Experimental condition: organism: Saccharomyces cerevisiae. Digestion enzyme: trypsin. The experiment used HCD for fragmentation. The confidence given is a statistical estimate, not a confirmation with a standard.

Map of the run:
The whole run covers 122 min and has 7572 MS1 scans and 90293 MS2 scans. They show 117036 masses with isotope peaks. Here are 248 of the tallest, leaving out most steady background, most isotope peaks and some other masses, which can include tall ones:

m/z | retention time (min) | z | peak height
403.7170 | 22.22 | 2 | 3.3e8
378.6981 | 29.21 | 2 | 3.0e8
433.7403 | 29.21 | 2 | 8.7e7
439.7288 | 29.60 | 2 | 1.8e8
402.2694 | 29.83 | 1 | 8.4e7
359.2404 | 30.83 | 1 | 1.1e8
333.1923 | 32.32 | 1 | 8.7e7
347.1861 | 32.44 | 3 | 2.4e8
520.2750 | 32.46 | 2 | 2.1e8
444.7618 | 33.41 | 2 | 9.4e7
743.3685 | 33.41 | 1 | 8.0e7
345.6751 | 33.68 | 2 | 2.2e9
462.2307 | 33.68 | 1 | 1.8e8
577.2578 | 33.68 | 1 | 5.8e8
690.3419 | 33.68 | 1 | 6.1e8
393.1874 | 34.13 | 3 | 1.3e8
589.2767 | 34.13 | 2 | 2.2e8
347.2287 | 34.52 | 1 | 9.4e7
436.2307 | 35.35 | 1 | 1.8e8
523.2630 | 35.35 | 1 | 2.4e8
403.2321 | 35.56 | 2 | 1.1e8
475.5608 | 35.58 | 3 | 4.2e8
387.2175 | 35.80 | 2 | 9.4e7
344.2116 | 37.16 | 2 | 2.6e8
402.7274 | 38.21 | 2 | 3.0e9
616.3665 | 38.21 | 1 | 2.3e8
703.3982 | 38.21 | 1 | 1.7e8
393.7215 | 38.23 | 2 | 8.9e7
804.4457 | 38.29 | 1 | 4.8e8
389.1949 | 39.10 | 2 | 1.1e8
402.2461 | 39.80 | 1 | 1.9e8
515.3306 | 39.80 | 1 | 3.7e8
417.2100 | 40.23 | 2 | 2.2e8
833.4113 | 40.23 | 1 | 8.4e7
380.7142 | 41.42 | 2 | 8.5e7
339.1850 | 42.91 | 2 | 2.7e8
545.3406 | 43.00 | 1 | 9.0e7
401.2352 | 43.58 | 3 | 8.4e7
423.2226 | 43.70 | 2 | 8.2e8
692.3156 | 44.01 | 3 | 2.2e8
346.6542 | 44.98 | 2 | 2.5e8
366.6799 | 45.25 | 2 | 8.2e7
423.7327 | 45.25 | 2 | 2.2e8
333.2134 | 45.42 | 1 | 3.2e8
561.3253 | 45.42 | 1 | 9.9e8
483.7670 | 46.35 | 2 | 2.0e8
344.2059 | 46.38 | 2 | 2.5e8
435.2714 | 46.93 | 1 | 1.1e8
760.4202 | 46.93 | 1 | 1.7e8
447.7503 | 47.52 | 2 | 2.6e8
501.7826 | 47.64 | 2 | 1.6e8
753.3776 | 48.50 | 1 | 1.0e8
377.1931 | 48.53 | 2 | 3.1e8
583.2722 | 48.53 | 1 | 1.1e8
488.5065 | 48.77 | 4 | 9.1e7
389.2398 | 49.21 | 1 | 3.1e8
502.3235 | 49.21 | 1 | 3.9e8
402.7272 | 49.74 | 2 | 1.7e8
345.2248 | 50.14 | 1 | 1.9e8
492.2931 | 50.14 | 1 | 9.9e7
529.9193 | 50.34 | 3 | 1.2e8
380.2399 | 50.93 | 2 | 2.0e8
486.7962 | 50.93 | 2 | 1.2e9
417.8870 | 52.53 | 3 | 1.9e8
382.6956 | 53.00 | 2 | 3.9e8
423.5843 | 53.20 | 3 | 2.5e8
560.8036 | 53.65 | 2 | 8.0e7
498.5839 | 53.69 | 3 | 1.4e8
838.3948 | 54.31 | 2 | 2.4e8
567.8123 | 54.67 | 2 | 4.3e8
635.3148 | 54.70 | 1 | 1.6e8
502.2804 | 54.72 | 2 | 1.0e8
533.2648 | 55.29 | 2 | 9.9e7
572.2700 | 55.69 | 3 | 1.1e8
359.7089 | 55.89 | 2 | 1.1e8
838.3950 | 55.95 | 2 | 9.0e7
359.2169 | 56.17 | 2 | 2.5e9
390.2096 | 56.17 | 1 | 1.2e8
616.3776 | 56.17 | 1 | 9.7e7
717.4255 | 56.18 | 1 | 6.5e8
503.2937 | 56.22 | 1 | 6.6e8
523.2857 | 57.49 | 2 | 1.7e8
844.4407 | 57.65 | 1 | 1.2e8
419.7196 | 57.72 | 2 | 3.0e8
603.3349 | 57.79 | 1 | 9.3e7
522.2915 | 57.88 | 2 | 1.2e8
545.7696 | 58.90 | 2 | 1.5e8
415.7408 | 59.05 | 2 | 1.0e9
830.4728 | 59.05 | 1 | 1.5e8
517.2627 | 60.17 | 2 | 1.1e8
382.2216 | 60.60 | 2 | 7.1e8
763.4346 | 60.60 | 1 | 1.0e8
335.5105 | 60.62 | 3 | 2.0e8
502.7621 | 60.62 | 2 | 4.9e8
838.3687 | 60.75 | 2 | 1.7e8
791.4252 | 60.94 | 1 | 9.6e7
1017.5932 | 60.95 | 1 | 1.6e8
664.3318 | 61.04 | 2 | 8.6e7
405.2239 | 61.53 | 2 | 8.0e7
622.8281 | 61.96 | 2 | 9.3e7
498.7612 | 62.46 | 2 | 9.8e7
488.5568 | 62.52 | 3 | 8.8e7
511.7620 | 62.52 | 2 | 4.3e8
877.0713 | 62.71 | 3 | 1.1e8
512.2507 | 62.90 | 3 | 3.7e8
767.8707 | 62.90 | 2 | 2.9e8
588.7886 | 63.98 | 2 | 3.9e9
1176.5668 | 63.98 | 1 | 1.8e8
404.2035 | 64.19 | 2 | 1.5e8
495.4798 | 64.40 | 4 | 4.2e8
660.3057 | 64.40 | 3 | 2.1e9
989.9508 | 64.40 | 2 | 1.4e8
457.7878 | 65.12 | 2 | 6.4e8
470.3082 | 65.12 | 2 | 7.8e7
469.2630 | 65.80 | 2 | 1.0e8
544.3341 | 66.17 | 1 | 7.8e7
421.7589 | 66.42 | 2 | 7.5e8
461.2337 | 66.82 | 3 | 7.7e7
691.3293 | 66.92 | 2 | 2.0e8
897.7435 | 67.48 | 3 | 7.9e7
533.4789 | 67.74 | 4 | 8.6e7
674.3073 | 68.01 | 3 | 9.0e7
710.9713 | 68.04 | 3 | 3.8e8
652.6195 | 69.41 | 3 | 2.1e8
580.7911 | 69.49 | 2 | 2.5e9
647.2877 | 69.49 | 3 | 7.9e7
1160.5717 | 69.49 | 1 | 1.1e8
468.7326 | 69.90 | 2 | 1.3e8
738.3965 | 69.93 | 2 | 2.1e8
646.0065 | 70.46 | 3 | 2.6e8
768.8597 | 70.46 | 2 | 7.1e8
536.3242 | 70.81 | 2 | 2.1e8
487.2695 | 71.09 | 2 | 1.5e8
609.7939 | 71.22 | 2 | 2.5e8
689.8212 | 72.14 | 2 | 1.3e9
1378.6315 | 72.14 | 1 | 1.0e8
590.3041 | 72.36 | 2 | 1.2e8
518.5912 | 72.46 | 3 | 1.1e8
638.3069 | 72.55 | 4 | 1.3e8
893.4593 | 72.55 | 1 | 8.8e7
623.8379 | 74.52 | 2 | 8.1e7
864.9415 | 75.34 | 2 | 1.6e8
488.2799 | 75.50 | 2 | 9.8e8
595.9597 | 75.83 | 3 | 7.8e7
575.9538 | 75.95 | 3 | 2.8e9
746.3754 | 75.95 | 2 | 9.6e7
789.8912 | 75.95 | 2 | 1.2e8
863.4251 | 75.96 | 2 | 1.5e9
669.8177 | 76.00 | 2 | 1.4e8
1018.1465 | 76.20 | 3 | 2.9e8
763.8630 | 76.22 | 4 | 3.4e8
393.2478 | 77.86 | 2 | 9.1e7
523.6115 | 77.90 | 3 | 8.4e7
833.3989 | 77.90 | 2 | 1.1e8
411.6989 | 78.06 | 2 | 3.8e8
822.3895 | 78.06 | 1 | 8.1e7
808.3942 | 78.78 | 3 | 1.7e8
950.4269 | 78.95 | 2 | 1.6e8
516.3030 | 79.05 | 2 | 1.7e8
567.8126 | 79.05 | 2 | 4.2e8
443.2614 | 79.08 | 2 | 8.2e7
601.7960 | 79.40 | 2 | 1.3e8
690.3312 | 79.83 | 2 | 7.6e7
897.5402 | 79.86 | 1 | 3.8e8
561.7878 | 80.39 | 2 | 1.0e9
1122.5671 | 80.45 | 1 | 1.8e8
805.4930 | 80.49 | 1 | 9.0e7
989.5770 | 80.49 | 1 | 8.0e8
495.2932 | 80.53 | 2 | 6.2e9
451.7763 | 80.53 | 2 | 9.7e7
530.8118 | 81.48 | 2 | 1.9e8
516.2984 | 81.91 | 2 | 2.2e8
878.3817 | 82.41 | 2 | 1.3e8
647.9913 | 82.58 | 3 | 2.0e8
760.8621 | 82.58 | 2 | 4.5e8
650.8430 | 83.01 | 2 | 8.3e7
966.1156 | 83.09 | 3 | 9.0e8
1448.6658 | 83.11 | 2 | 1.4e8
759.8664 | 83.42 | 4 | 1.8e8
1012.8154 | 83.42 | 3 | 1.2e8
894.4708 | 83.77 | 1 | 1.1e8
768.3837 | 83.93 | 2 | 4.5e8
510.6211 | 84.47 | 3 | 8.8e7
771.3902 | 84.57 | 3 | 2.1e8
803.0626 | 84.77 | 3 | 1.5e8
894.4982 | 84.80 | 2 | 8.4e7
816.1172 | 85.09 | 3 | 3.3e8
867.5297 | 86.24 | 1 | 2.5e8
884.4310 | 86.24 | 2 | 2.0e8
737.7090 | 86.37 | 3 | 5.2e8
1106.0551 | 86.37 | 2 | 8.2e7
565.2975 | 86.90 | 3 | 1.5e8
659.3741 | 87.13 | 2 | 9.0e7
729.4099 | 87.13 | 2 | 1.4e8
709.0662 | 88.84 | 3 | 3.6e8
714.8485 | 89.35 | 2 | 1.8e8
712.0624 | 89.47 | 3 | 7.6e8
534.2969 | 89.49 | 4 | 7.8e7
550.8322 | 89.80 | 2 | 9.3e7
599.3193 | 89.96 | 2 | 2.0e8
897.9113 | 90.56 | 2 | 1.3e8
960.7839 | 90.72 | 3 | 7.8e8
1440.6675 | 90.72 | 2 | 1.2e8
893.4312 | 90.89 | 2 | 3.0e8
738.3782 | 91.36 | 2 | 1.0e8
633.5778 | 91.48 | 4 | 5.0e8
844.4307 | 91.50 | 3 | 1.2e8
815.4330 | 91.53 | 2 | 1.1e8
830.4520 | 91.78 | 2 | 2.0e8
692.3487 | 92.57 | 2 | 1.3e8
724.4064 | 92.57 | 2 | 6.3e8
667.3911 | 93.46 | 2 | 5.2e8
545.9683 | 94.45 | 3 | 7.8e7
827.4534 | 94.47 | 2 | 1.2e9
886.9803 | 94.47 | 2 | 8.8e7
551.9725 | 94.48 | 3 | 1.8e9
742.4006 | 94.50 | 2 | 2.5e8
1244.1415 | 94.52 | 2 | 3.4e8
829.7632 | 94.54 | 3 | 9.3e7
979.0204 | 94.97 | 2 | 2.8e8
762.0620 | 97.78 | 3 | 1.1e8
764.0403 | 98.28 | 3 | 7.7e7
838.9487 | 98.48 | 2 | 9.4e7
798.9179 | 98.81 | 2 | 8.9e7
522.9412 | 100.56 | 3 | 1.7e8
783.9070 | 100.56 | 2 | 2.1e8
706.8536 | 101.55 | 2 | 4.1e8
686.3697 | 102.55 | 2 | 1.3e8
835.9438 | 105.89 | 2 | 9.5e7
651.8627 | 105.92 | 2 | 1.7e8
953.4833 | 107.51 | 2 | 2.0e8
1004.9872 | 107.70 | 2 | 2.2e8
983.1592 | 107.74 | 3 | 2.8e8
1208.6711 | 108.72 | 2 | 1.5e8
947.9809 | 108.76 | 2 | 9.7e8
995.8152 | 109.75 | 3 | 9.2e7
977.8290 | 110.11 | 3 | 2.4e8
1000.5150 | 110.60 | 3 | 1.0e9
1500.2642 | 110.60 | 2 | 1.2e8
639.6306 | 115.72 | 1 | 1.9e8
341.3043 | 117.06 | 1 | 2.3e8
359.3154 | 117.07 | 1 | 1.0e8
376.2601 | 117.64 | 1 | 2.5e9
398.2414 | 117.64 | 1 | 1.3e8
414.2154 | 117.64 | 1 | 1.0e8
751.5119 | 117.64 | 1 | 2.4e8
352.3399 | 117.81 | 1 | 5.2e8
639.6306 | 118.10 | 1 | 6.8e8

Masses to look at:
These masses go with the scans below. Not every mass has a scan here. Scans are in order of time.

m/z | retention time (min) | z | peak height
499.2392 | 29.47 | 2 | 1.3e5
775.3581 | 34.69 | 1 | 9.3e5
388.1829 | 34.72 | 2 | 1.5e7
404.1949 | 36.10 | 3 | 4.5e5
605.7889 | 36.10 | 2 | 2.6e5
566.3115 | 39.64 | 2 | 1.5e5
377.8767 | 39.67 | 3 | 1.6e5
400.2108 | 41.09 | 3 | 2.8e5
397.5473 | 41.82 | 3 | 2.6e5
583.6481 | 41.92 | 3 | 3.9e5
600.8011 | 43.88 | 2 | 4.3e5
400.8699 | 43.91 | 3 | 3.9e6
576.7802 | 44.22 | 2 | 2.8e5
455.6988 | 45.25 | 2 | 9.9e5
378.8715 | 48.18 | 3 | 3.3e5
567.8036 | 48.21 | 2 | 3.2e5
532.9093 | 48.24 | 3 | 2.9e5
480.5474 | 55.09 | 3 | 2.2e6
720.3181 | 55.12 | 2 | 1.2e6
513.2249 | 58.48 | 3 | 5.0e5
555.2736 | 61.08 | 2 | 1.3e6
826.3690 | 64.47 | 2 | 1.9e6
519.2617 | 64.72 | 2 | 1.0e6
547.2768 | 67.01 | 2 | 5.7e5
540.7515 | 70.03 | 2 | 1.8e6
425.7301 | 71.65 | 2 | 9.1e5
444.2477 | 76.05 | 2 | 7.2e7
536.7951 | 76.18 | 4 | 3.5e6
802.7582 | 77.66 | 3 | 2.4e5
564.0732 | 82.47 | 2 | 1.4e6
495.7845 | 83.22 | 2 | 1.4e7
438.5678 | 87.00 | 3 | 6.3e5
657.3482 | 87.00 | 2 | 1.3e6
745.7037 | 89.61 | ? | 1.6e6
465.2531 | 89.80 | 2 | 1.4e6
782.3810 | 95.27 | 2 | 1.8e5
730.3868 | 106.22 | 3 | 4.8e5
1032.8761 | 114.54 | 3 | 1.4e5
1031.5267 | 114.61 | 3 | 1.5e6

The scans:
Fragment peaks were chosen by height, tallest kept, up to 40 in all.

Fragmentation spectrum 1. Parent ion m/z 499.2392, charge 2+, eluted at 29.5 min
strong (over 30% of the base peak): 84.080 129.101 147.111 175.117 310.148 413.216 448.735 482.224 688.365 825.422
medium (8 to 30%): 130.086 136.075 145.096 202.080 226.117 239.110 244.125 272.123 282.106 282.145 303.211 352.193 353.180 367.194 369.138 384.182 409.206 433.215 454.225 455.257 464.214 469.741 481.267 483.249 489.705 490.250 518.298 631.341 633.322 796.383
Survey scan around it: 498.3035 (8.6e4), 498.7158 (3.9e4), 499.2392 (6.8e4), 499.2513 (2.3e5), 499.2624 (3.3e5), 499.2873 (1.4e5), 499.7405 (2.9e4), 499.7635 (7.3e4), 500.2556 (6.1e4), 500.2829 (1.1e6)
Matched peaks:
  84.08 Imm-K-NH3
  129.10 y1-H2O
  130.09 y1-NH3
  136.08 Imm-Y
  147.11 y1
  202.08 b2
  303.21 y2
  518.30 y4
  633.32 y5
  796.38 y6
Best match: SNYDTNRK
Estimated probability: 99%

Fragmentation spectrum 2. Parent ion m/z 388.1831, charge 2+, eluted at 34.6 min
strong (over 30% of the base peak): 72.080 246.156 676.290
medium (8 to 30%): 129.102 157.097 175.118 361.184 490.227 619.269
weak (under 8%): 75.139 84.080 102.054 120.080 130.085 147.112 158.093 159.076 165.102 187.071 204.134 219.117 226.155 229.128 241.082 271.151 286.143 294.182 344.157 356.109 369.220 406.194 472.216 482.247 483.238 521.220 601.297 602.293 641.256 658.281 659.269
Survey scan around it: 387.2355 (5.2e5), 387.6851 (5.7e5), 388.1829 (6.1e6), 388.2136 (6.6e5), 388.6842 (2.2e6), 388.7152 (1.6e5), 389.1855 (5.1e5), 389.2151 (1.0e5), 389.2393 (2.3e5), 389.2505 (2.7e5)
Matched peaks:
  72.08 Imm-V
  102.05 Imm-E
  129.10 a2
  157.10 b2
  158.09 y1-NH3
  159.08 int GE-CO
  175.12 y1
  187.07 int GE
  229.13 y2-NH3
  246.16 y2
  286.14 b3
  344.16 y3-NH3
  361.18 y3
  472.22 y4-H2O
  490.23 y4
  619.27 y5
  658.28 y6-H2O
  659.27 y6-NH3
  676.29 y6
Best match: VGEEDAR
Estimated probability: 99%

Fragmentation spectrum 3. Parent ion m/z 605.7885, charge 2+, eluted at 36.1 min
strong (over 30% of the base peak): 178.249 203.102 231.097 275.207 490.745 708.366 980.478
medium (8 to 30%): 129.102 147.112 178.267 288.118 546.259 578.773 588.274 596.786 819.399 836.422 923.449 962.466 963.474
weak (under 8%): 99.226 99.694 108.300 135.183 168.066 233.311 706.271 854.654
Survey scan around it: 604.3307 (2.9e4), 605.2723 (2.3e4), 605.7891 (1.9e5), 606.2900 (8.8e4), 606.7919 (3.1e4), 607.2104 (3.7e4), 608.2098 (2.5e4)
Matched peaks:
  129.10 y1-H2O
  147.11 y1
  203.10 a2
  231.10 b2
  275.21 y2
  288.12 b3
  490.75 y9++
  546.26 y10-H2O++
  596.79 p-H2O++
  708.37 y6
  819.40 y7-NH3
  836.42 y7
  923.45 y8
  962.47 y9-H2O
  963.47 y9-H2O isotope
  980.48 y9
Best match: TEGSQGNFDKK
Estimated probability: 99%

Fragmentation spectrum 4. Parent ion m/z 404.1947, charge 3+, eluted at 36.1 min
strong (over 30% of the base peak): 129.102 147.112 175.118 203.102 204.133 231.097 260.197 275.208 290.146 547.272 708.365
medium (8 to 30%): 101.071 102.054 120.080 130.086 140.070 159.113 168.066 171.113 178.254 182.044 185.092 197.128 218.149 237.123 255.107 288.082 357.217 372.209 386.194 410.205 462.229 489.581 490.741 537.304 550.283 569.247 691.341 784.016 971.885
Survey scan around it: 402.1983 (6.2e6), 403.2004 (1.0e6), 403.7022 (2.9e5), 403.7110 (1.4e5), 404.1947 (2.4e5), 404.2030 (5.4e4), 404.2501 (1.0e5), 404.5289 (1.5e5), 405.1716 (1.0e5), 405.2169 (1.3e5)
Same neutral mass as scan 3, in a different charge state and at about the same time. The peaks in common include that scan's b2, y1, y2, y6 and y9++.
Matched peaks:
  101.07 Imm-Q
  102.05 Imm-E
  120.08 Imm-F
  129.10 y1-H2O
  130.09 y1-NH3
  147.11 y1
  203.10 a2
  231.10 b2
  275.21 y2
  410.21 y7-NH3++
  462.23 y8++
  490.74 y9++
  537.30 y4
  691.34 y6-NH3
  708.37 y6
Best match: TEGSQGNFDKK
Estimated probability: 99%

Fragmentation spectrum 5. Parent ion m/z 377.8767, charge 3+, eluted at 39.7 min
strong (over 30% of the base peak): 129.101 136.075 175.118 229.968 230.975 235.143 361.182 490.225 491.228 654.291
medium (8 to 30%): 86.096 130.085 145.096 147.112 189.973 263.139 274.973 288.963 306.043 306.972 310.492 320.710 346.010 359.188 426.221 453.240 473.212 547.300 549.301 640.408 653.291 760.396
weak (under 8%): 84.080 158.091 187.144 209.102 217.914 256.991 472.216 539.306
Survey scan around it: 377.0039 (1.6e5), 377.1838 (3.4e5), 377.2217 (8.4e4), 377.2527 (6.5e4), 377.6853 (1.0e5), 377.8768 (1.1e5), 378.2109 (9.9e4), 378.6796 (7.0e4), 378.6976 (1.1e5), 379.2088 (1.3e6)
Matched peaks:
  84.08 Imm-K-NH3
  129.10 y1-H2O
  130.09 y1-NH3
  136.08 Imm-Y
  145.10 y3++
  147.11 y1
  235.14 b5++
  549.30 y5
  760.40 y7
Best match: TAAKPNPYAAK
Estimated probability: 99%

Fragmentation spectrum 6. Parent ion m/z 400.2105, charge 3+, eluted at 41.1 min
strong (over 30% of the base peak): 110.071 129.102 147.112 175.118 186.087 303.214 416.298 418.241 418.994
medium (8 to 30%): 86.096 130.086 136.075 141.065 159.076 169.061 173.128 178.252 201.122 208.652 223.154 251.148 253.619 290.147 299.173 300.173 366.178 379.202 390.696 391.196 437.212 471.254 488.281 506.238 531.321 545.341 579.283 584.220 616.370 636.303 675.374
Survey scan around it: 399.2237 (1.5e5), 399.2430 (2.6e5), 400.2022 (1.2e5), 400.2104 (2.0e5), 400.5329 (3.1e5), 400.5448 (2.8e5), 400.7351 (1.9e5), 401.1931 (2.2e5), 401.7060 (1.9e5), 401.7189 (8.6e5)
Matched peaks:
  86.10 Imm-L/I
  110.07 Imm-H
  129.10 y1-H2O
  130.09 y1-NH3
  147.11 y1
  223.15 a2
  251.15 b2
  253.62 b5-H2O++
  303.21 y2
  366.18 b3
  391.20 b8++
  418.24 y3
  437.21 b4
  506.24 b5-H2O
  531.32 y4
  675.37 y6
Best match: HIDASGSIN[Deamidated]RK
Estimated probability: 98%

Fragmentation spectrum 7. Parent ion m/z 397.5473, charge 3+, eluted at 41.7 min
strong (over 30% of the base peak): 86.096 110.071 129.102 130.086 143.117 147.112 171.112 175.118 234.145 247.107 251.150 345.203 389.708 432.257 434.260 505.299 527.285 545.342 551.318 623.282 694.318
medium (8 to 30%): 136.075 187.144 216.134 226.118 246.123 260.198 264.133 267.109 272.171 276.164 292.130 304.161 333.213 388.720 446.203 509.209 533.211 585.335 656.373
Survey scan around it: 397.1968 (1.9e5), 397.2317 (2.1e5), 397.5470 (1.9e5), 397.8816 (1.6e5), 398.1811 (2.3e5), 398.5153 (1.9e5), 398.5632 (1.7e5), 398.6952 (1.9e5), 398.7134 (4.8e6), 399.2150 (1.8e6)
Matched peaks:
  86.10 Imm-L/I
  110.07 Imm-H
  175.12 y1
  267.11 b4++
  304.16 y2
  432.26 y3
  527.29 y8++
  533.21 b4
  545.34 y4
Best match: HHEELLKER
Estimated probability: 99%

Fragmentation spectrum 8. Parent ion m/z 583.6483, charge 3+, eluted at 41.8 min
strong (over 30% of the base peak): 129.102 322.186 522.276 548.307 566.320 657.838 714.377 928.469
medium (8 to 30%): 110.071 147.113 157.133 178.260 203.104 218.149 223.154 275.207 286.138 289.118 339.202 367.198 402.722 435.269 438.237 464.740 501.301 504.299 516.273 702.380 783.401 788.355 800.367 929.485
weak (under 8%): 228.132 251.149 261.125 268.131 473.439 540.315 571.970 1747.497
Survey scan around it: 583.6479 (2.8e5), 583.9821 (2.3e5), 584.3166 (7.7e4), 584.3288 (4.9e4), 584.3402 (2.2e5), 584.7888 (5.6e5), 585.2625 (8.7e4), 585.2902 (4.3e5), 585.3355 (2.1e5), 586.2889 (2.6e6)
Matched peaks:
  110.07 Imm-H
  129.10 y1-H2O
  147.11 y1
  157.13 a2
  275.21 y2
  322.19 b3
  402.72 b8-NH3++
  435.27 b4
  464.74 y8++
  501.30 y4
  504.30 b5-H2O
  522.28 y14+++
  657.84 y12++
  702.38 y6
  714.38 y13++
  928.47 y8
Best match: ALHISGNKPESNPEKK
Estimated probability: 90%

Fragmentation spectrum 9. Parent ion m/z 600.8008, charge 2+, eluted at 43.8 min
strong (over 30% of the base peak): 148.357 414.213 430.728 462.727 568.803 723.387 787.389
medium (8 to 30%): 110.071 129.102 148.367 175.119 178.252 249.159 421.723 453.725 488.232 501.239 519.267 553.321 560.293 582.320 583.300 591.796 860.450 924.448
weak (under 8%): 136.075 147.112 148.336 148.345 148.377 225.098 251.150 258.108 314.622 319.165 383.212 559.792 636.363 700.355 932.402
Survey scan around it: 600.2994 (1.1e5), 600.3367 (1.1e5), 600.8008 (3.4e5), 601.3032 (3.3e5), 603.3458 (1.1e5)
Matched peaks:
  110.07 Imm-H
  136.08 Imm-Y
  175.12 y1
  225.10 int HS
  249.16 a2
  251.15 int LH
  383.21 y3
  414.21 b3
  430.73 y8-CH4SO++
  453.73 y8-H2O++
  462.73 y8++
  501.24 b4
  519.27 y9++
  553.32 y5
  568.80 p-CH4SO++
  591.80 p-H2O++
  700.36 y6
  723.39 y7-CH4SO
  787.39 y7
  860.45 y8-CH4SO
  924.45 y8
Best match: YLHSM[Oxidation]GLAHR
Estimated probability: 99%

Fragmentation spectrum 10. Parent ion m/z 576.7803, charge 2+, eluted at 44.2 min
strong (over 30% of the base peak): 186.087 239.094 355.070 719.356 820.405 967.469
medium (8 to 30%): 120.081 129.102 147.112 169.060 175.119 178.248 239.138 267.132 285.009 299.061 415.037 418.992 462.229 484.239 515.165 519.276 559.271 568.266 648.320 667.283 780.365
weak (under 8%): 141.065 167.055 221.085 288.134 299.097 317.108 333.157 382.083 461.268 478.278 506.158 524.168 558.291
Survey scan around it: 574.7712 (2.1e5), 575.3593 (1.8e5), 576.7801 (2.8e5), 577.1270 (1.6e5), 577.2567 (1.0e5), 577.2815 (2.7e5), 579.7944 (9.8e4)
Matched peaks:
  120.08 Imm-F
  129.10 y1-H2O
  147.11 y1
  169.06 b2-NH3
  186.09 b2
  333.16 b3
  484.24 y8++
  519.28 y4
  568.27 p-NH3++
  648.32 y5
  719.36 y6
  820.41 y7
  967.47 y8
Best match: ANFTAEEKDK
Estimated probability: 99%

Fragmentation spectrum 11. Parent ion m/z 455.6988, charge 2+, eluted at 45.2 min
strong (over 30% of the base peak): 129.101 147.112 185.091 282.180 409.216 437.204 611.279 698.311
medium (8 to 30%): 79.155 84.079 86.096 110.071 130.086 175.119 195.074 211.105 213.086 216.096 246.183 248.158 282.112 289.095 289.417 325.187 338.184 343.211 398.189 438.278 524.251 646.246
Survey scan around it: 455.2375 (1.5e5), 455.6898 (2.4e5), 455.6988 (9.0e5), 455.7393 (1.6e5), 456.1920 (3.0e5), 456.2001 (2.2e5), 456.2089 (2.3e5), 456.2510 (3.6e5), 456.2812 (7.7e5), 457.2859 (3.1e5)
Matched peaks:
  175.12 y1
  185.09 a2
  195.07 b2-H2O
  213.09 b2
  282.11 b3-H2O
  338.18 y2
  398.19 y7++
  409.22 y3
  524.25 y4
  611.28 y5
  698.31 y6
Best match: DPSSDAYR
Estimated probability: 99%

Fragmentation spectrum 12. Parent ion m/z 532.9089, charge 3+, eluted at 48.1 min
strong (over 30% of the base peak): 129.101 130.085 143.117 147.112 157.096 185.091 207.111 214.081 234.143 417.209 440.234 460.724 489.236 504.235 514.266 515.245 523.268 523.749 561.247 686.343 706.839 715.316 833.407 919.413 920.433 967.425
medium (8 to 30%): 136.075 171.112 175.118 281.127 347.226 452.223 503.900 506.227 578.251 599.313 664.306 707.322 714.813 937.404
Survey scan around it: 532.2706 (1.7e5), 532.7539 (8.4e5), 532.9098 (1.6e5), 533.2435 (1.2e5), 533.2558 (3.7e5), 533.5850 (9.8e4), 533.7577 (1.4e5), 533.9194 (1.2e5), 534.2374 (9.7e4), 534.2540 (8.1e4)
Matched peaks:
  129.10 y1-H2O
  130.09 y1-NH3
  147.11 y1
  157.10 a2
  185.09 b2
  234.14 y2
  281.13 y5++
  561.25 y5
  578.25 y10++
Best match: SPSVAHN[Deamidated]ENVPDDSK
Estimated probability: 50%
Other possibilities: SPSVAHNEN[Deamidated]VPDDSK (confidence 35%)
The fragments leave the site open.

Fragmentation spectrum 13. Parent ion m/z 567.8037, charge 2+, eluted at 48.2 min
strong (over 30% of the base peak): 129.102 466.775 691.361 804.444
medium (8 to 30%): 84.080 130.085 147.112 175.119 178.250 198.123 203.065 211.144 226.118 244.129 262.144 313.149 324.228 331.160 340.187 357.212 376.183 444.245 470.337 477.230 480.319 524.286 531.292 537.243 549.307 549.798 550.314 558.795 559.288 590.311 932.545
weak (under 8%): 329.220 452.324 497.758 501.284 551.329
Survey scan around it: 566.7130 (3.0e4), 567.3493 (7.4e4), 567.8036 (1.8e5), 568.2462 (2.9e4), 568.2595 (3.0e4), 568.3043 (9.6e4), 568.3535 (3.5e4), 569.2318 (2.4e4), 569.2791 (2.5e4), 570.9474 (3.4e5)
Matched peaks:
  84.08 Imm-K-NH3
  129.10 y1-H2O
  130.09 y1-NH3
  147.11 y1
  203.07 b2
  244.13 y2-H2O
  262.14 y2
  313.15 b3-H2O
  331.16 b3
  357.21 int N[Deamidated]KI
  376.18 y3
  444.25 b4
  466.78 y8++
  477.23 y4
  524.29 y9++
  558.80 p-H2O++
  559.29 p-NH3++
  590.31 y5
  691.36 y6
  804.44 y7
  932.55 y8
Best match: SN[Deamidated]KITITNDK
Estimated probability: 99%

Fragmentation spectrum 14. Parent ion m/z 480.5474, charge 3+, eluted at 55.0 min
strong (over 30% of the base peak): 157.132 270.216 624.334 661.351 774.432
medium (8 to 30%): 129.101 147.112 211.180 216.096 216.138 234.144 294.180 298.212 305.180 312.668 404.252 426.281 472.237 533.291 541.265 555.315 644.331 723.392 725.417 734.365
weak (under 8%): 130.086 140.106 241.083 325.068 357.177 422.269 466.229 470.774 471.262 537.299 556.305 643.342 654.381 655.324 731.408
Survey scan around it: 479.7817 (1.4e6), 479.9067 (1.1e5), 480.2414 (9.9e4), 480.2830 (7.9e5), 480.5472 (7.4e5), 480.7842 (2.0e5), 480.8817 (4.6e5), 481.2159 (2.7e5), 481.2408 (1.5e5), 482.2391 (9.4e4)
Matched peaks:
  129.10 y1-H2O
  130.09 y1-NH3
  147.11 y1
  216.10 a2
  294.18 y2
  312.67 y5++
  422.27 y3
  537.30 y4
  541.27 y9++
  624.33 y5
  723.39 y6
Best match: NEDNDEVSDKFK
Estimated probability: 99%

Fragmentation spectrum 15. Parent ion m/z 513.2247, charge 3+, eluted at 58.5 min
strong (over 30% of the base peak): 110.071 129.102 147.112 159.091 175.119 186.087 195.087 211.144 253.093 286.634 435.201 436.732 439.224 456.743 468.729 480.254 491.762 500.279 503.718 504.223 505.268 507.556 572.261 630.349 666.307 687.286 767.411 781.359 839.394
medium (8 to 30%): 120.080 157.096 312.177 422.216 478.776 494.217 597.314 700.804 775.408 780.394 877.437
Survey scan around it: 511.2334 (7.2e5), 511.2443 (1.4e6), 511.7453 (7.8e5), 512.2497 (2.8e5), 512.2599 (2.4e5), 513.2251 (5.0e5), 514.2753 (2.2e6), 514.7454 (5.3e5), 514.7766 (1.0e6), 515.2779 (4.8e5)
Matched peaks:
  110.07 Imm-H
  159.09 Imm-W
  175.12 y1
  195.09 b2
  286.63 y4++
  422.22 b4
  435.20 y3
  494.22 y7++
  507.56 p-NH3+++
  572.26 y4
  687.29 y5
  700.80 y11++
Best match: HGQVENWDHMER
Estimated probability: 99%

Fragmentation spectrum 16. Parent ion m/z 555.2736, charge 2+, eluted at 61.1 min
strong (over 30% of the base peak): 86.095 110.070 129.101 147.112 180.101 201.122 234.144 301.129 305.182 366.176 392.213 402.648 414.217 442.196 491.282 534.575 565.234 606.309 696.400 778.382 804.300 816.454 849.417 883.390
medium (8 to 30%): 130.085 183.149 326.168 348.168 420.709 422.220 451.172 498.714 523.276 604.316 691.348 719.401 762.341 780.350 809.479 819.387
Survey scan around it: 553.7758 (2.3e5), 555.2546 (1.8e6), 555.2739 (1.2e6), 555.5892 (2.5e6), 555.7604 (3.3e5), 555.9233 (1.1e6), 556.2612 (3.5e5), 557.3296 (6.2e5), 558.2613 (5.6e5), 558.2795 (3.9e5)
Matched peaks:
  86.10 Imm-L/I
  523.28 p-CH4SO++
  604.32 y5
  691.35 y6
  778.38 y7
  849.42 y8
Best match: LM[Oxidation]ASSPQFGR
Estimated probability: 90%

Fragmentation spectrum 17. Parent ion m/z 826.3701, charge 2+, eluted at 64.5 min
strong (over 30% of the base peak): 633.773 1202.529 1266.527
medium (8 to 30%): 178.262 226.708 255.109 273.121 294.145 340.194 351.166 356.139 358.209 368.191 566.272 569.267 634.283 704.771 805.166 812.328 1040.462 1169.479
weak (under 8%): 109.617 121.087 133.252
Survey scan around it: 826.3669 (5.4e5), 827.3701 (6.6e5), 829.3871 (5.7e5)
Matched peaks:
  255.11 b4-H2O
  273.12 b4
  294.15 y2
  368.19 b5-H2O
  633.77 y10++
  634.28 y5-CH4SO
  812.33 y6
  1169.48 y9
  1202.53 y10-CH4SO
  1266.53 y10
Best match: GAGSLPEEVNETC[+71.0371]M[+15.9949]K
Estimated probability: 90%

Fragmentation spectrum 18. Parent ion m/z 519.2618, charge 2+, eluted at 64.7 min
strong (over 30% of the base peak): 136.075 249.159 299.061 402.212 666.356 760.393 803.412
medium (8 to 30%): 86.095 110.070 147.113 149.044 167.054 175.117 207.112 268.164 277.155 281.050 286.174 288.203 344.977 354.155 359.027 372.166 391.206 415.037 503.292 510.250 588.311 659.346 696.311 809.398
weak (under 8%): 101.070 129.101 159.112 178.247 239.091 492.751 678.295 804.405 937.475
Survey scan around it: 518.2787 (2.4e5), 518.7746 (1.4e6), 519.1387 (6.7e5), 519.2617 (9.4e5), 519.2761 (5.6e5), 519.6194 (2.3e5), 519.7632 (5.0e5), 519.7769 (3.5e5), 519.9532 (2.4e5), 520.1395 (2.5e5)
Matched peaks:
  101.07 Imm-Q
  110.07 Imm-H
  136.08 Imm-Y
  175.12 y1
  207.11 a2
  354.16 b3-H2O
  372.17 b3
  402.21 y6++
  503.29 y4
  510.25 p-H2O++
  666.36 y5
  803.41 y6
Best match: SFHYQVTR
Estimated probability: 98%

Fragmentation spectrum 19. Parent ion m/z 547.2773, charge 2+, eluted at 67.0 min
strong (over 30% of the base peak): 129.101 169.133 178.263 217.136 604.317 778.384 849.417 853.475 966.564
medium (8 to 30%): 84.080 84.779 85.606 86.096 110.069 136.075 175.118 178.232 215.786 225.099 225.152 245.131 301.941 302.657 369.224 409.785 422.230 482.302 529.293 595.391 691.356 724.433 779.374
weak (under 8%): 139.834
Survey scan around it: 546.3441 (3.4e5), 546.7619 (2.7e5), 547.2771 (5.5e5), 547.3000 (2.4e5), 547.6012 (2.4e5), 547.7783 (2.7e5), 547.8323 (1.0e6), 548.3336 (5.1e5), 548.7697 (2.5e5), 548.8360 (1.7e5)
Relative to scan 16, the neutral mass is about 15.99 Da lighter. The peaks in common include scan 16's y5, y7 and y8.
Matched peaks:
  86.10 Imm-L/I
  175.12 y1
  217.14 a2
  245.13 b2
  604.32 y5
  778.38 y7
  849.42 y8
Best match: LMASSPQFGR
Estimated probability: 99%

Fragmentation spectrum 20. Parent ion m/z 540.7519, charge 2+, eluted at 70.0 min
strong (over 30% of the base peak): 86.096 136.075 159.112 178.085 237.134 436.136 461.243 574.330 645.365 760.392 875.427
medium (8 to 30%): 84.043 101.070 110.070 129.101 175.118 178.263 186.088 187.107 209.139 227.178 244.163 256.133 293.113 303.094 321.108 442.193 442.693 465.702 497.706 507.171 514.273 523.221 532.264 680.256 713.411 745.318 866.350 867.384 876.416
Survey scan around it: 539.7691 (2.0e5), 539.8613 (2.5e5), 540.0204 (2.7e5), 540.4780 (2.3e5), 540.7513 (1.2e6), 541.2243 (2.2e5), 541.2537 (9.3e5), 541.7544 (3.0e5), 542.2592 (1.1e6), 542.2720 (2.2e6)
Matched peaks:
  86.10 Imm-L/I
  136.08 Imm-Y
  175.12 y1
  178.09 a1
  186.09 int NA
  293.11 a2
  303.09 b2-H2O
  321.11 b2
  436.14 b3
  461.24 y4
  507.17 b4
  574.33 y5
  645.37 y6
  760.39 y7
  875.43 y8
Best match: [Acetyl]-YDDALNATR
Estimated probability: 90%

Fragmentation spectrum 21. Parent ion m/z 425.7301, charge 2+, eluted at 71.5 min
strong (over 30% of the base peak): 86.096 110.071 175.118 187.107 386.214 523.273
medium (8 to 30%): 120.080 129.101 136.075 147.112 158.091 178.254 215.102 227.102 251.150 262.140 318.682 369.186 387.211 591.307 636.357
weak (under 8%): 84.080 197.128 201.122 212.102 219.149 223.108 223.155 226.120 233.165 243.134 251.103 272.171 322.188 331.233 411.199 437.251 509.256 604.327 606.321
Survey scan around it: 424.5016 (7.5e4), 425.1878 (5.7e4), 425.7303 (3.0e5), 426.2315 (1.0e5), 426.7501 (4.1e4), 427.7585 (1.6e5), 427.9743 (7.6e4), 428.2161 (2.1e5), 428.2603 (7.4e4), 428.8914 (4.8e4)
Matched peaks:
  86.10 Imm-L/I
  110.07 Imm-H
  158.09 y1-NH3
  175.12 y1
  187.11 a2
  212.10 int NP
  215.10 b2
  223.16 int LH-CO
  251.15 int LH
  262.14 y4++
  272.17 y2
  318.68 y5++
  369.19 y3-NH3
  386.21 y3
  523.27 y4
  636.36 y5
Best match: VDLHNPR
Estimated probability: 99%

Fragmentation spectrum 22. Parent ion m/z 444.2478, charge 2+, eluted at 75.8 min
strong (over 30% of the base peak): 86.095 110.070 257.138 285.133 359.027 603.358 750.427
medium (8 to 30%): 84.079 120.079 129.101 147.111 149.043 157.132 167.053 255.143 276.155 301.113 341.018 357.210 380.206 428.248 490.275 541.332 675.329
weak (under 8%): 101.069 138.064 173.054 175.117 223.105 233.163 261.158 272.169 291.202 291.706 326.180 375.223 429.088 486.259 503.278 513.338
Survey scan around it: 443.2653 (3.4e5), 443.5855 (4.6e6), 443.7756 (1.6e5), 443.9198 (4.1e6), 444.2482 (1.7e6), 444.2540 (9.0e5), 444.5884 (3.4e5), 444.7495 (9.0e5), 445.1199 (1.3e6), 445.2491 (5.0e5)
Matched peaks:
  86.10 Imm-L/I
  110.07 Imm-H
  120.08 Imm-F
  175.12 y1
  233.16 int FL-CO
  255.14 y2-NH3
  257.14 a2
  261.16 int FL
  272.17 y2
  285.13 b2
  326.18 y3-NH3
  380.21 b3-H2O
  490.28 y4
  603.36 y5
  750.43 y6
Best match: HFLFAPR
Estimated probability: 99%

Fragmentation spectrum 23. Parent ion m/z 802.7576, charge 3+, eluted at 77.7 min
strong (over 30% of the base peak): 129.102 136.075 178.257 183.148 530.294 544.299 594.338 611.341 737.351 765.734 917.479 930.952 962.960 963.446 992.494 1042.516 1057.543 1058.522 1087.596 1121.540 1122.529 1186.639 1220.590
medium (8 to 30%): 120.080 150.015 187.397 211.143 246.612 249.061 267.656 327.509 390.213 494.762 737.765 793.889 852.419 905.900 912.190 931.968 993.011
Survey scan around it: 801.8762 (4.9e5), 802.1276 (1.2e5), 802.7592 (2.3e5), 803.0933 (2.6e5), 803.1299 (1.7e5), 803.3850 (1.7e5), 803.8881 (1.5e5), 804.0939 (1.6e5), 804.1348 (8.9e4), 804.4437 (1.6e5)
Matched peaks:
  129.10 y1-H2O
  183.15 a2
  211.14 b2
  390.21 y3
  494.76 b11++
  544.30 b12++
  793.89 y16-NH3++
  917.48 y8
  992.49 y20++
  1057.54 y10-CH4SO
  1087.60 b12
  1121.54 y10
  1186.64 b13
  1220.59 y11
Best match: LPLVGGHEGAGVVVGM[Oxidation]GENVKGWK
Estimated probability: 90%

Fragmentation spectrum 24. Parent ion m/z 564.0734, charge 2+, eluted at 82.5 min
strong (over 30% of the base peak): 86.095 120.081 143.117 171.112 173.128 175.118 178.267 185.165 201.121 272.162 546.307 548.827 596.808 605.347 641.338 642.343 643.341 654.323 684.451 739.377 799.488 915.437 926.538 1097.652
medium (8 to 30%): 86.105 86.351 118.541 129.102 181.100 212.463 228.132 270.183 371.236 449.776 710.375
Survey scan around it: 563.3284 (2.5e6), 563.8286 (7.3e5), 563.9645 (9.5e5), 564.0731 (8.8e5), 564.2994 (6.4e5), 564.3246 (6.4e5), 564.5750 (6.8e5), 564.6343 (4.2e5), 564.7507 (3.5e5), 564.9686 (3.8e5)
Matched peaks: none made
Best match: no confident match

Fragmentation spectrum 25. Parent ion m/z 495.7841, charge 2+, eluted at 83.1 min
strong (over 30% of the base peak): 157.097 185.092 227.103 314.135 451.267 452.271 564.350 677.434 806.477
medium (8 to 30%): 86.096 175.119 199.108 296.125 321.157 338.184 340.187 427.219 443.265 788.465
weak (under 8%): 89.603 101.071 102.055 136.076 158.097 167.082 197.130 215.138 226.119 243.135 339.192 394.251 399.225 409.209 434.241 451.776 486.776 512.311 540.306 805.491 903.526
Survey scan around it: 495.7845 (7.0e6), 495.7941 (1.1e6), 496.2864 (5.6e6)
Matched peaks:
  86.10 Imm-L/I
  136.08 Imm-Y
  157.10 a2
  167.08 b2-H2O
  175.12 y1
  185.09 b2
  199.11 int PQ[Deamidated]-CO
  215.14 int Q[Deamidated]L-CO
  227.10 int PQ[Deamidated]
  243.14 int Q[Deamidated]L
  296.13 b3-H2O
  314.14 b3
  321.16 y2-NH3
  338.18 y2
  340.19 int PQ[Deamidated]L
  399.23 a4
  409.21 b4-H2O
  427.22 b4
  434.24 y3-NH3
  451.27 y3
  452.27 y7++
  486.78 p-H2O++
  512.31 a5
  540.31 b5
  564.35 y4
  677.43 y5
  806.48 y6
  903.53 y7
Best match: SPQ[Deamidated]LLIYR
Estimated probability: 80%
Other possibilities: SPQ[Deamidated]ILIYR (confidence 15%)
The I/L forms fit the peaks equally well.

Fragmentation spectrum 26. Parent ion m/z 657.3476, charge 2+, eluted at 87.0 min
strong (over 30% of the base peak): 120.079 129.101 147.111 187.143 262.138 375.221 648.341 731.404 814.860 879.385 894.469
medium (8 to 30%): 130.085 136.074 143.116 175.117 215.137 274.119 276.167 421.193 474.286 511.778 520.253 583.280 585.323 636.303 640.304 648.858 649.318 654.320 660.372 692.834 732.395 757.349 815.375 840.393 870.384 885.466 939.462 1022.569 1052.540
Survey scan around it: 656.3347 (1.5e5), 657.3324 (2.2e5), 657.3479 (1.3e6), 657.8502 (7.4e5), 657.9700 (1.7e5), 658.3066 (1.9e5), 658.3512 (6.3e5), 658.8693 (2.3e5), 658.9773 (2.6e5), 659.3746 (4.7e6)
Matched peaks:
  120.08 Imm-F
  129.10 y1-H2O
  130.09 y1-NH3
  136.07 Imm-Y
  147.11 y1
  262.14 y2
  274.12 b3-H2O
  276.17 int FK
  375.22 y3
  474.29 y4
  511.78 y8++
  520.25 int YAWV
  583.28 b5
  585.32 y9++
  636.30 b6-H2O
  648.34 p-H2O++
  654.32 b6
  660.37 y5
  731.40 y6
  840.39 b7
  894.47 y7
  939.46 b8
  1022.57 y8
  1052.54 b9
Best match: GSFKYAWVLDK
Estimated probability: 99%

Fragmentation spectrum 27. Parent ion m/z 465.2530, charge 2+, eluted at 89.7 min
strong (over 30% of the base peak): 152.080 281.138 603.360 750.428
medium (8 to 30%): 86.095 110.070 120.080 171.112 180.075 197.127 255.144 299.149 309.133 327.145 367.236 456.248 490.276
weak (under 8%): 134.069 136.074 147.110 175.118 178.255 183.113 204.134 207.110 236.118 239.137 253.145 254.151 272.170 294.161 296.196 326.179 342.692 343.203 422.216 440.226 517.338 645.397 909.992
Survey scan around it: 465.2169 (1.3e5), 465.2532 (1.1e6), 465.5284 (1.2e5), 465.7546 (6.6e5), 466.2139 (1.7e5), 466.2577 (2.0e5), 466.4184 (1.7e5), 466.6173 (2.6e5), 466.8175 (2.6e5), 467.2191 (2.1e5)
Against scan 22, this peptide measures about 42.01 Da heavier. The peaks in common include that scan's y1, y2, y4, y5 and y6. Shifted by that mass: scan 22's b2 to 327.15.
Matched peaks:
  86.10 Imm-L/I
  110.07 Imm-H
  120.08 Imm-F
  152.08 a1
  175.12 y1
  180.08 b1
  255.14 y2-NH3
  272.17 y2
  299.15 a2
  309.13 b2-H2O
  326.18 y3-NH3
  327.15 b2
  343.20 y3
  422.22 b3-H2O
  440.23 b3
  456.25 p-H2O++
  490.28 y4
  603.36 y5
  750.43 y6
Best match: [Acetyl]-HFLFAPR
Estimated probability: 90%

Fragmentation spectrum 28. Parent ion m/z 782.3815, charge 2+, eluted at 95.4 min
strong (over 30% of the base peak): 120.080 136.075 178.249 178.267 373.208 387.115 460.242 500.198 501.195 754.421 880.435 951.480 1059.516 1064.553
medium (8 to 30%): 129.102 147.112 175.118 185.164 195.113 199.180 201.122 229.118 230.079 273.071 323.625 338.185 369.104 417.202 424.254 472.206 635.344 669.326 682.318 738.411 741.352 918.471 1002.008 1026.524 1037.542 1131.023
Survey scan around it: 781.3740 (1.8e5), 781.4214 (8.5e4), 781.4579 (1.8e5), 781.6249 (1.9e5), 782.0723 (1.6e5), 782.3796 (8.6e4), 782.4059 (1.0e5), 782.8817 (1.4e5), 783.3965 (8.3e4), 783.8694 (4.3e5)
Matched peaks:
  129.10 y1-H2O
  136.08 Imm-Y
  147.11 y1
  201.12 int LS
  230.08 int DN
  273.07 b2
  369.10 b3-H2O
  373.21 y3
  387.12 b3
  460.24 y4
  472.21 a4
  500.20 b4
  880.44 y8
  951.48 y9
  1064.55 y10
Best match: [Formyl]-EDNLIASGYLSPEK
Estimated probability: 90%

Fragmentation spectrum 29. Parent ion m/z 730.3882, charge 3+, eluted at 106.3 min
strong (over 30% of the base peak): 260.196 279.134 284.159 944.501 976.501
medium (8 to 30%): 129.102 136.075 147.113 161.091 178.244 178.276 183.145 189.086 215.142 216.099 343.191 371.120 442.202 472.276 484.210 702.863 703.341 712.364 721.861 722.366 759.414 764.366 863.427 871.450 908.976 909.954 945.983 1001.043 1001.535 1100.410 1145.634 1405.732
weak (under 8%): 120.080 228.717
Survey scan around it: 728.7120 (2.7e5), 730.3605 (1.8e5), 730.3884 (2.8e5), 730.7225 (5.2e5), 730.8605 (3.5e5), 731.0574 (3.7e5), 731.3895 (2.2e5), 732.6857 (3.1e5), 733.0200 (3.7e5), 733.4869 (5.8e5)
Matched peaks:
  120.08 Imm-F
  129.10 y1-H2O
  136.08 Imm-Y
  147.11 y1
  161.09 a2
  189.09 b2
  260.20 y2
  284.16 b3-H2O
  472.28 y4
  702.86 y11++
  712.36 b13-H2O++
  759.41 y12++
  871.45 y14-H2O++
  908.98 y15++
  944.50 y16++
  1001.04 y17++
Best match: STIAGELIHEFKDIYPDLK
Estimated probability: 90%

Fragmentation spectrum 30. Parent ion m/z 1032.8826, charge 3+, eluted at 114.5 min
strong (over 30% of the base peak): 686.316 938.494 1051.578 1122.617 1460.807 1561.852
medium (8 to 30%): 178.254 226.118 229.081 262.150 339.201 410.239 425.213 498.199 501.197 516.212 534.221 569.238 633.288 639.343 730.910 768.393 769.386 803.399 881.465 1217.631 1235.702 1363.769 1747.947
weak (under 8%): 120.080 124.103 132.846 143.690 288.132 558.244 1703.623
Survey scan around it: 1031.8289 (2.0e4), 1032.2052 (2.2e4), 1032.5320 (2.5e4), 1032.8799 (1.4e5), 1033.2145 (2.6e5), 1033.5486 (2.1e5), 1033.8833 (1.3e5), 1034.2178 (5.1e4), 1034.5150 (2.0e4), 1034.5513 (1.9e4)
Matched peaks:
  120.08 Imm-F
  226.12 int PQ
  229.08 b2
  262.15 y2
  339.20 int PQL
  410.24 int PQLA
  425.21 y3
  516.21 b5-H2O
  534.22 b5
  633.29 b6
  639.34 y5
  686.32 b7-H2O
  730.91 y13++
  768.39 y6
  803.40 b8
  881.47 y7
  938.49 y8
  1051.58 y9
  1122.62 y10
  1235.70 y11
  1363.77 y12
  1460.81 y13
  1561.85 y14
  1747.95 y16
Best match: [Acetyl]-GEFTGVAVASFLQSVTPQLALGLETLYSR
Estimated probability: 75%

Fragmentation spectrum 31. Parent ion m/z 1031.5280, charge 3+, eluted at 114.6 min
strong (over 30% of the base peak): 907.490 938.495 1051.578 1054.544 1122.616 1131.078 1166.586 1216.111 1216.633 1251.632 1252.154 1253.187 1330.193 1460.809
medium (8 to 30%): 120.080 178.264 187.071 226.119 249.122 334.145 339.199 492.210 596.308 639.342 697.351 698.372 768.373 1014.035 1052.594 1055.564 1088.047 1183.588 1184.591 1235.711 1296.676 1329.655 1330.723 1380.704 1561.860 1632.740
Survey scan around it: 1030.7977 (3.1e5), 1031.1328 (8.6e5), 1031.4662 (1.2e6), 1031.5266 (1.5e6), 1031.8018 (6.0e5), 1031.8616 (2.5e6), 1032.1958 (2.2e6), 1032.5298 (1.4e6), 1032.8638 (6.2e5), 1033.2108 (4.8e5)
Matched peaks: none made
Best match: none found

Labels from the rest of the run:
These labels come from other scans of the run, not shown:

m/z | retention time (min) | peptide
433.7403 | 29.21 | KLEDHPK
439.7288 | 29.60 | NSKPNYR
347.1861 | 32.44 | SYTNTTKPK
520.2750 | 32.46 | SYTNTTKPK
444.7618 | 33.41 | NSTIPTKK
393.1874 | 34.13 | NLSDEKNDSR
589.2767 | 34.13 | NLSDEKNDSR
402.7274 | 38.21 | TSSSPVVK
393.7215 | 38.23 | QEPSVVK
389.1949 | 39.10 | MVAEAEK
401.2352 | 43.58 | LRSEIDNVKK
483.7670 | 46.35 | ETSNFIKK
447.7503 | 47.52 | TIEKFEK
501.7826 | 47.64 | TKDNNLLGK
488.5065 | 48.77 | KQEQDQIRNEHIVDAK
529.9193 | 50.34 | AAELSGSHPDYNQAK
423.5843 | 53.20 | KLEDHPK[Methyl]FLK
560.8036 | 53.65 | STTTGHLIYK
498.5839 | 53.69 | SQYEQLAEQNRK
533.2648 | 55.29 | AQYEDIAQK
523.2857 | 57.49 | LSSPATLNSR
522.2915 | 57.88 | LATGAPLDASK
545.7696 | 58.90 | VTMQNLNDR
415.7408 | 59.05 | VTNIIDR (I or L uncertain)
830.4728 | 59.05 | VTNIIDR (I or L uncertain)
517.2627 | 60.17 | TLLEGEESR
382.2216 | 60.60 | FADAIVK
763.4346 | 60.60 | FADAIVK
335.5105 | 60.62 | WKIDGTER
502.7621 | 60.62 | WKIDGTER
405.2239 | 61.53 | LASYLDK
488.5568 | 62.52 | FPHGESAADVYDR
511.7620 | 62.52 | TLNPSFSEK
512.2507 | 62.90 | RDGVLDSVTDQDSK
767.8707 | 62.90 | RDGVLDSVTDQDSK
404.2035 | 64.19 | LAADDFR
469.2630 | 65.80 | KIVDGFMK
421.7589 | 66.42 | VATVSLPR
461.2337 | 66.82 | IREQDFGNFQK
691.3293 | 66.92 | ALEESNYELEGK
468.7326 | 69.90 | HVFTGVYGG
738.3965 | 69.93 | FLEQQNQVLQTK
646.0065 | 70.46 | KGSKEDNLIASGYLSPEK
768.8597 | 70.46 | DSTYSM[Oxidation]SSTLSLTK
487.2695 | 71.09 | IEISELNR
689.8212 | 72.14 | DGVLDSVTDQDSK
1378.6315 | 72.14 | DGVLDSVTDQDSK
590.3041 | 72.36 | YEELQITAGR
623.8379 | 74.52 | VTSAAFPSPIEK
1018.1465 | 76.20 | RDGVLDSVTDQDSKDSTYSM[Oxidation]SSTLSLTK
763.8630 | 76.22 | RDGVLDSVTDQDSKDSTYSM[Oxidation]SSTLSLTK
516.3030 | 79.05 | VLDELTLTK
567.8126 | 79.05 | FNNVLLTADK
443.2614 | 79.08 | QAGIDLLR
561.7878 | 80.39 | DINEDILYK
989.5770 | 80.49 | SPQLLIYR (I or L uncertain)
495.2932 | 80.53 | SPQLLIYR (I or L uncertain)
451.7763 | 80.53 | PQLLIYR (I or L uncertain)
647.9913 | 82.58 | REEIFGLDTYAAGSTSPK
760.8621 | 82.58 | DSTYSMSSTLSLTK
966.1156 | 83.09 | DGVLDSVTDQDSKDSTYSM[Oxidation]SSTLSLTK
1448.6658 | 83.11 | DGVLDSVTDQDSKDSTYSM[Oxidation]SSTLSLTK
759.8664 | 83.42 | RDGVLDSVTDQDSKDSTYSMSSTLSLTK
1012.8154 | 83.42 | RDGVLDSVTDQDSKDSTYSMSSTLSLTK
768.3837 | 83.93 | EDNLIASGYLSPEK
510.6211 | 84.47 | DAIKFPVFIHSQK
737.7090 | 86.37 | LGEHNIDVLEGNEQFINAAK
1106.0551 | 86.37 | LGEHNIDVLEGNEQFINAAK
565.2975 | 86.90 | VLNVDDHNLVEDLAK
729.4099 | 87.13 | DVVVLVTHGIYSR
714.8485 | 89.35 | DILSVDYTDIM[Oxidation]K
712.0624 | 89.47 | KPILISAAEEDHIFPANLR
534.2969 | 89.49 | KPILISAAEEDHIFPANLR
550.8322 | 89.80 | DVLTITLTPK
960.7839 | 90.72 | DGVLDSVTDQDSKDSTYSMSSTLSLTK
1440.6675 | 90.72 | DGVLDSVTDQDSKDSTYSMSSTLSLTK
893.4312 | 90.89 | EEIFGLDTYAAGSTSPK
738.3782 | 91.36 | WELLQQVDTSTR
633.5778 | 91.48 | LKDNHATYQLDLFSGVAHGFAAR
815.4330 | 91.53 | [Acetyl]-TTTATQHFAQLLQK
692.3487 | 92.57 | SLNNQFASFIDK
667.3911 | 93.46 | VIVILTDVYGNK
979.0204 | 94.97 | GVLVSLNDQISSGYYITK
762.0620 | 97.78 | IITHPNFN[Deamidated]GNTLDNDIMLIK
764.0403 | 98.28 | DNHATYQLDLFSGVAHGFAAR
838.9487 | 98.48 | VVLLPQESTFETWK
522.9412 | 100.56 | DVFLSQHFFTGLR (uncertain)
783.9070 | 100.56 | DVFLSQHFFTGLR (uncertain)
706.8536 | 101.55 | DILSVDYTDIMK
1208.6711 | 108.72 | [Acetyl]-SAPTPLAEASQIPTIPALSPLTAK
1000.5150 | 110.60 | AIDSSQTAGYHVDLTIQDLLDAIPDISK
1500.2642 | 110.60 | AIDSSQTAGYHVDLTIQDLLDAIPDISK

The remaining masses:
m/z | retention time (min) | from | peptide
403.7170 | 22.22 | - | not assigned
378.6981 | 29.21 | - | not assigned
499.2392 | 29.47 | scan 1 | SNYDTNRK
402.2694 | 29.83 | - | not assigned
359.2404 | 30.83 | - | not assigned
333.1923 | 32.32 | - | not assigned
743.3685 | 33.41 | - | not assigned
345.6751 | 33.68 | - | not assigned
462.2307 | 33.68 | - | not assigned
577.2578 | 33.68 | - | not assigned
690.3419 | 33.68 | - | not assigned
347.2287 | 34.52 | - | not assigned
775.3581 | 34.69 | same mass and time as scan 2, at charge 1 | VGEEDAR
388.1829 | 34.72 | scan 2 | VGEEDAR
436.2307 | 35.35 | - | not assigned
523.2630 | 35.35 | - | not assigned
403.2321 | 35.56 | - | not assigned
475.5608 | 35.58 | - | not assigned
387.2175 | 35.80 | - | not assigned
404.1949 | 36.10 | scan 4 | TEGSQGNFDKK
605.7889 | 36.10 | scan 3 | TEGSQGNFDKK
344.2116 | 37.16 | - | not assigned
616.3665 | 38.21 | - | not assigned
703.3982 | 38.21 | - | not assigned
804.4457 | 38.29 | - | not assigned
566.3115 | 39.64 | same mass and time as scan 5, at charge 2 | TAAKPNPYAAK
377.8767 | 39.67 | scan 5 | TAAKPNPYAAK
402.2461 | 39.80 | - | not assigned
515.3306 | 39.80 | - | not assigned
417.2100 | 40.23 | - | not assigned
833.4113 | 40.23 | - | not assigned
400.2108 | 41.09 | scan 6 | HIDASGSIN[Deamidated]RK
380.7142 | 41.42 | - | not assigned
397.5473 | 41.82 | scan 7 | HHEELLKER
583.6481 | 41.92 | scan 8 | ALHISGNKPESNPEKK
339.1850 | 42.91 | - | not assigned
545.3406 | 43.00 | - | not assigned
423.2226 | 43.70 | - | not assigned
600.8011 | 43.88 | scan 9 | YLHSM[Oxidation]GLAHR
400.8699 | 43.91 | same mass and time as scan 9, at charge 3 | YLHSM[Oxidation]GLAHR
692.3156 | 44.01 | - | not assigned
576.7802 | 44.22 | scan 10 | ANFTAEEKDK
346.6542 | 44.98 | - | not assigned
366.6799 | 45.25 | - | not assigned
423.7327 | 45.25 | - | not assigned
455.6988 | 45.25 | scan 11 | DPSSDAYR
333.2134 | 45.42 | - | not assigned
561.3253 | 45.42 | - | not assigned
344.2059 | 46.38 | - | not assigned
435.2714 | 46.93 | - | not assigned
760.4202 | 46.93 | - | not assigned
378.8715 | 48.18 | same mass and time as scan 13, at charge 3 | SN[Deamidated]KITITNDK
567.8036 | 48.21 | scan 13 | SN[Deamidated]KITITNDK
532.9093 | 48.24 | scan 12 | SPSVAHN[Deamidated]ENVPDDSK (site uncertain)
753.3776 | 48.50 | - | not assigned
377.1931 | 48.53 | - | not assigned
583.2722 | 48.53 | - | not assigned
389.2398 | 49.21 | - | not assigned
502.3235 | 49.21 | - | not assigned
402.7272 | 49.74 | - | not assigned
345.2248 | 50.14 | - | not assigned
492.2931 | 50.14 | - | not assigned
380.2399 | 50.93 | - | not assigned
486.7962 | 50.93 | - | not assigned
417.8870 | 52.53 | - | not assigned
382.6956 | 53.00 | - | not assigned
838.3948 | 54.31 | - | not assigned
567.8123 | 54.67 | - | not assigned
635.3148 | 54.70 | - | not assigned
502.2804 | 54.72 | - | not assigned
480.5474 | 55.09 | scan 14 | NEDNDEVSDKFK
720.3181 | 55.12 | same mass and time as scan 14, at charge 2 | NEDNDEVSDKFK
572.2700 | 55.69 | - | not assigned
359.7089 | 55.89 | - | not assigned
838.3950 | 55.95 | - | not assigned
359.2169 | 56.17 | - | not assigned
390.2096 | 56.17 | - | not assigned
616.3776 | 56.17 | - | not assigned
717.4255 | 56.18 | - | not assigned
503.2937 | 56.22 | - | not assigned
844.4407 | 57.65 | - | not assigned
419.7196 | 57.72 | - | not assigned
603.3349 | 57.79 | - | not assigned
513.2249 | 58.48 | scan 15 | HGQVENWDHMER
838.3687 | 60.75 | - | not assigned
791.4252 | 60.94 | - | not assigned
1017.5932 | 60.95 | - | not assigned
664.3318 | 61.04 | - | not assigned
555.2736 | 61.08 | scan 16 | LM[Oxidation]ASSPQFGR
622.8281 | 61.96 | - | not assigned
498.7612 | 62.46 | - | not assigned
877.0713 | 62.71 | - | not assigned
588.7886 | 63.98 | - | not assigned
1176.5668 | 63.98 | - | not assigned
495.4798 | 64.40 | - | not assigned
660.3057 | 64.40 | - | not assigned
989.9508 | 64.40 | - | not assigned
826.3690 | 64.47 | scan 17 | GAGSLPEEVNETC[+71.0371]M[+15.9949]K
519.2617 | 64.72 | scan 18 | SFHYQVTR
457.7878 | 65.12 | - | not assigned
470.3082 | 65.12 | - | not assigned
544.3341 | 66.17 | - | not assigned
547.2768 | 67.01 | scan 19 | LMASSPQFGR
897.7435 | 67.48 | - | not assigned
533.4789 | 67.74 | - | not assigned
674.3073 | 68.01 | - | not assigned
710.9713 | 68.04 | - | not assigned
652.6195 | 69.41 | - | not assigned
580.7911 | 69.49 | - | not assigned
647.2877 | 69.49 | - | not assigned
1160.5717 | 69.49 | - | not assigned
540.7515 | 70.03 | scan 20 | [Acetyl]-YDDALNATR
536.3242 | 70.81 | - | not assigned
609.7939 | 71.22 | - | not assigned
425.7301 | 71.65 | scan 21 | VDLHNPR
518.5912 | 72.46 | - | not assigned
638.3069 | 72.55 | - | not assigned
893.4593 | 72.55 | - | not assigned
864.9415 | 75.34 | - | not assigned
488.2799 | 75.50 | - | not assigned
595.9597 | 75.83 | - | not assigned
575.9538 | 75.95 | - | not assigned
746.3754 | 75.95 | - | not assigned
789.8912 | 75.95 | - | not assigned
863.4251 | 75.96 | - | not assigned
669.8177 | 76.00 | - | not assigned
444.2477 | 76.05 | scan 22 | HFLFAPR
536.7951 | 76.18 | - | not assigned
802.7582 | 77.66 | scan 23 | LPLVGGHEGAGVVVGM[Oxidation]GENVKGWK
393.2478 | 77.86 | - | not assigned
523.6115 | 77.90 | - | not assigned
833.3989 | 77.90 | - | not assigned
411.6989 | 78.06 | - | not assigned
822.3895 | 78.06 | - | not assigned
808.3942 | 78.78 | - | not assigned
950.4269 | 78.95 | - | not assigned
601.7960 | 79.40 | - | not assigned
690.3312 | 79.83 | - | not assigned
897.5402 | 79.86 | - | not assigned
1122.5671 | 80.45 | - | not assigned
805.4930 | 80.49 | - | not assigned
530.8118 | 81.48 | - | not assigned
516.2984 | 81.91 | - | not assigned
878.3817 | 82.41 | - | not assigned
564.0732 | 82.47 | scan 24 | not assigned
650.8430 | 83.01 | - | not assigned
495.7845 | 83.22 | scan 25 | SPQ[Deamidated]LLIYR (I or L uncertain)
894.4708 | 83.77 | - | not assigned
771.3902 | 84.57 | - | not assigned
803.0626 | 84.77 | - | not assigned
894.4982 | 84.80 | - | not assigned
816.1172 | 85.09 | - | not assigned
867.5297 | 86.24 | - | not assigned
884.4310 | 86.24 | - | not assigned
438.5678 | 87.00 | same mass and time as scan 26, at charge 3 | GSFKYAWVLDK
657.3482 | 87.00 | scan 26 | GSFKYAWVLDK
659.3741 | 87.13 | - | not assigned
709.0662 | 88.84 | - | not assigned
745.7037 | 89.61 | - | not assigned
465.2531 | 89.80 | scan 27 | [Acetyl]-HFLFAPR
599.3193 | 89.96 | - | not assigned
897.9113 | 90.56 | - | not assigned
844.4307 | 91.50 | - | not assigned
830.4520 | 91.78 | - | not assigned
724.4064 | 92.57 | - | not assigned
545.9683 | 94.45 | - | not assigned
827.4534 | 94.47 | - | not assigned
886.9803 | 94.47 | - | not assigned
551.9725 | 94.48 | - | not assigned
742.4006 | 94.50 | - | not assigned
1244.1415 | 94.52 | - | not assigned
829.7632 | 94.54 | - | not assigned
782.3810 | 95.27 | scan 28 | [Formyl]-EDNLIASGYLSPEK
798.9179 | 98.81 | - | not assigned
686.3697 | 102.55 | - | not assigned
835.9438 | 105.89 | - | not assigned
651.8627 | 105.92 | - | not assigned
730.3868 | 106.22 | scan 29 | STIAGELIHEFKDIYPDLK
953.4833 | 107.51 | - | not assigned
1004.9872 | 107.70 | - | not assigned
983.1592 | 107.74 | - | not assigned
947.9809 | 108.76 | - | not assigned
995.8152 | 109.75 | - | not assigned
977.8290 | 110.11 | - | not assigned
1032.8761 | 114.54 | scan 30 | [Acetyl]-GEFTGVAVASFLQSVTPQLALGLETLYSR (uncertain)
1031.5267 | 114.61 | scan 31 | not assigned
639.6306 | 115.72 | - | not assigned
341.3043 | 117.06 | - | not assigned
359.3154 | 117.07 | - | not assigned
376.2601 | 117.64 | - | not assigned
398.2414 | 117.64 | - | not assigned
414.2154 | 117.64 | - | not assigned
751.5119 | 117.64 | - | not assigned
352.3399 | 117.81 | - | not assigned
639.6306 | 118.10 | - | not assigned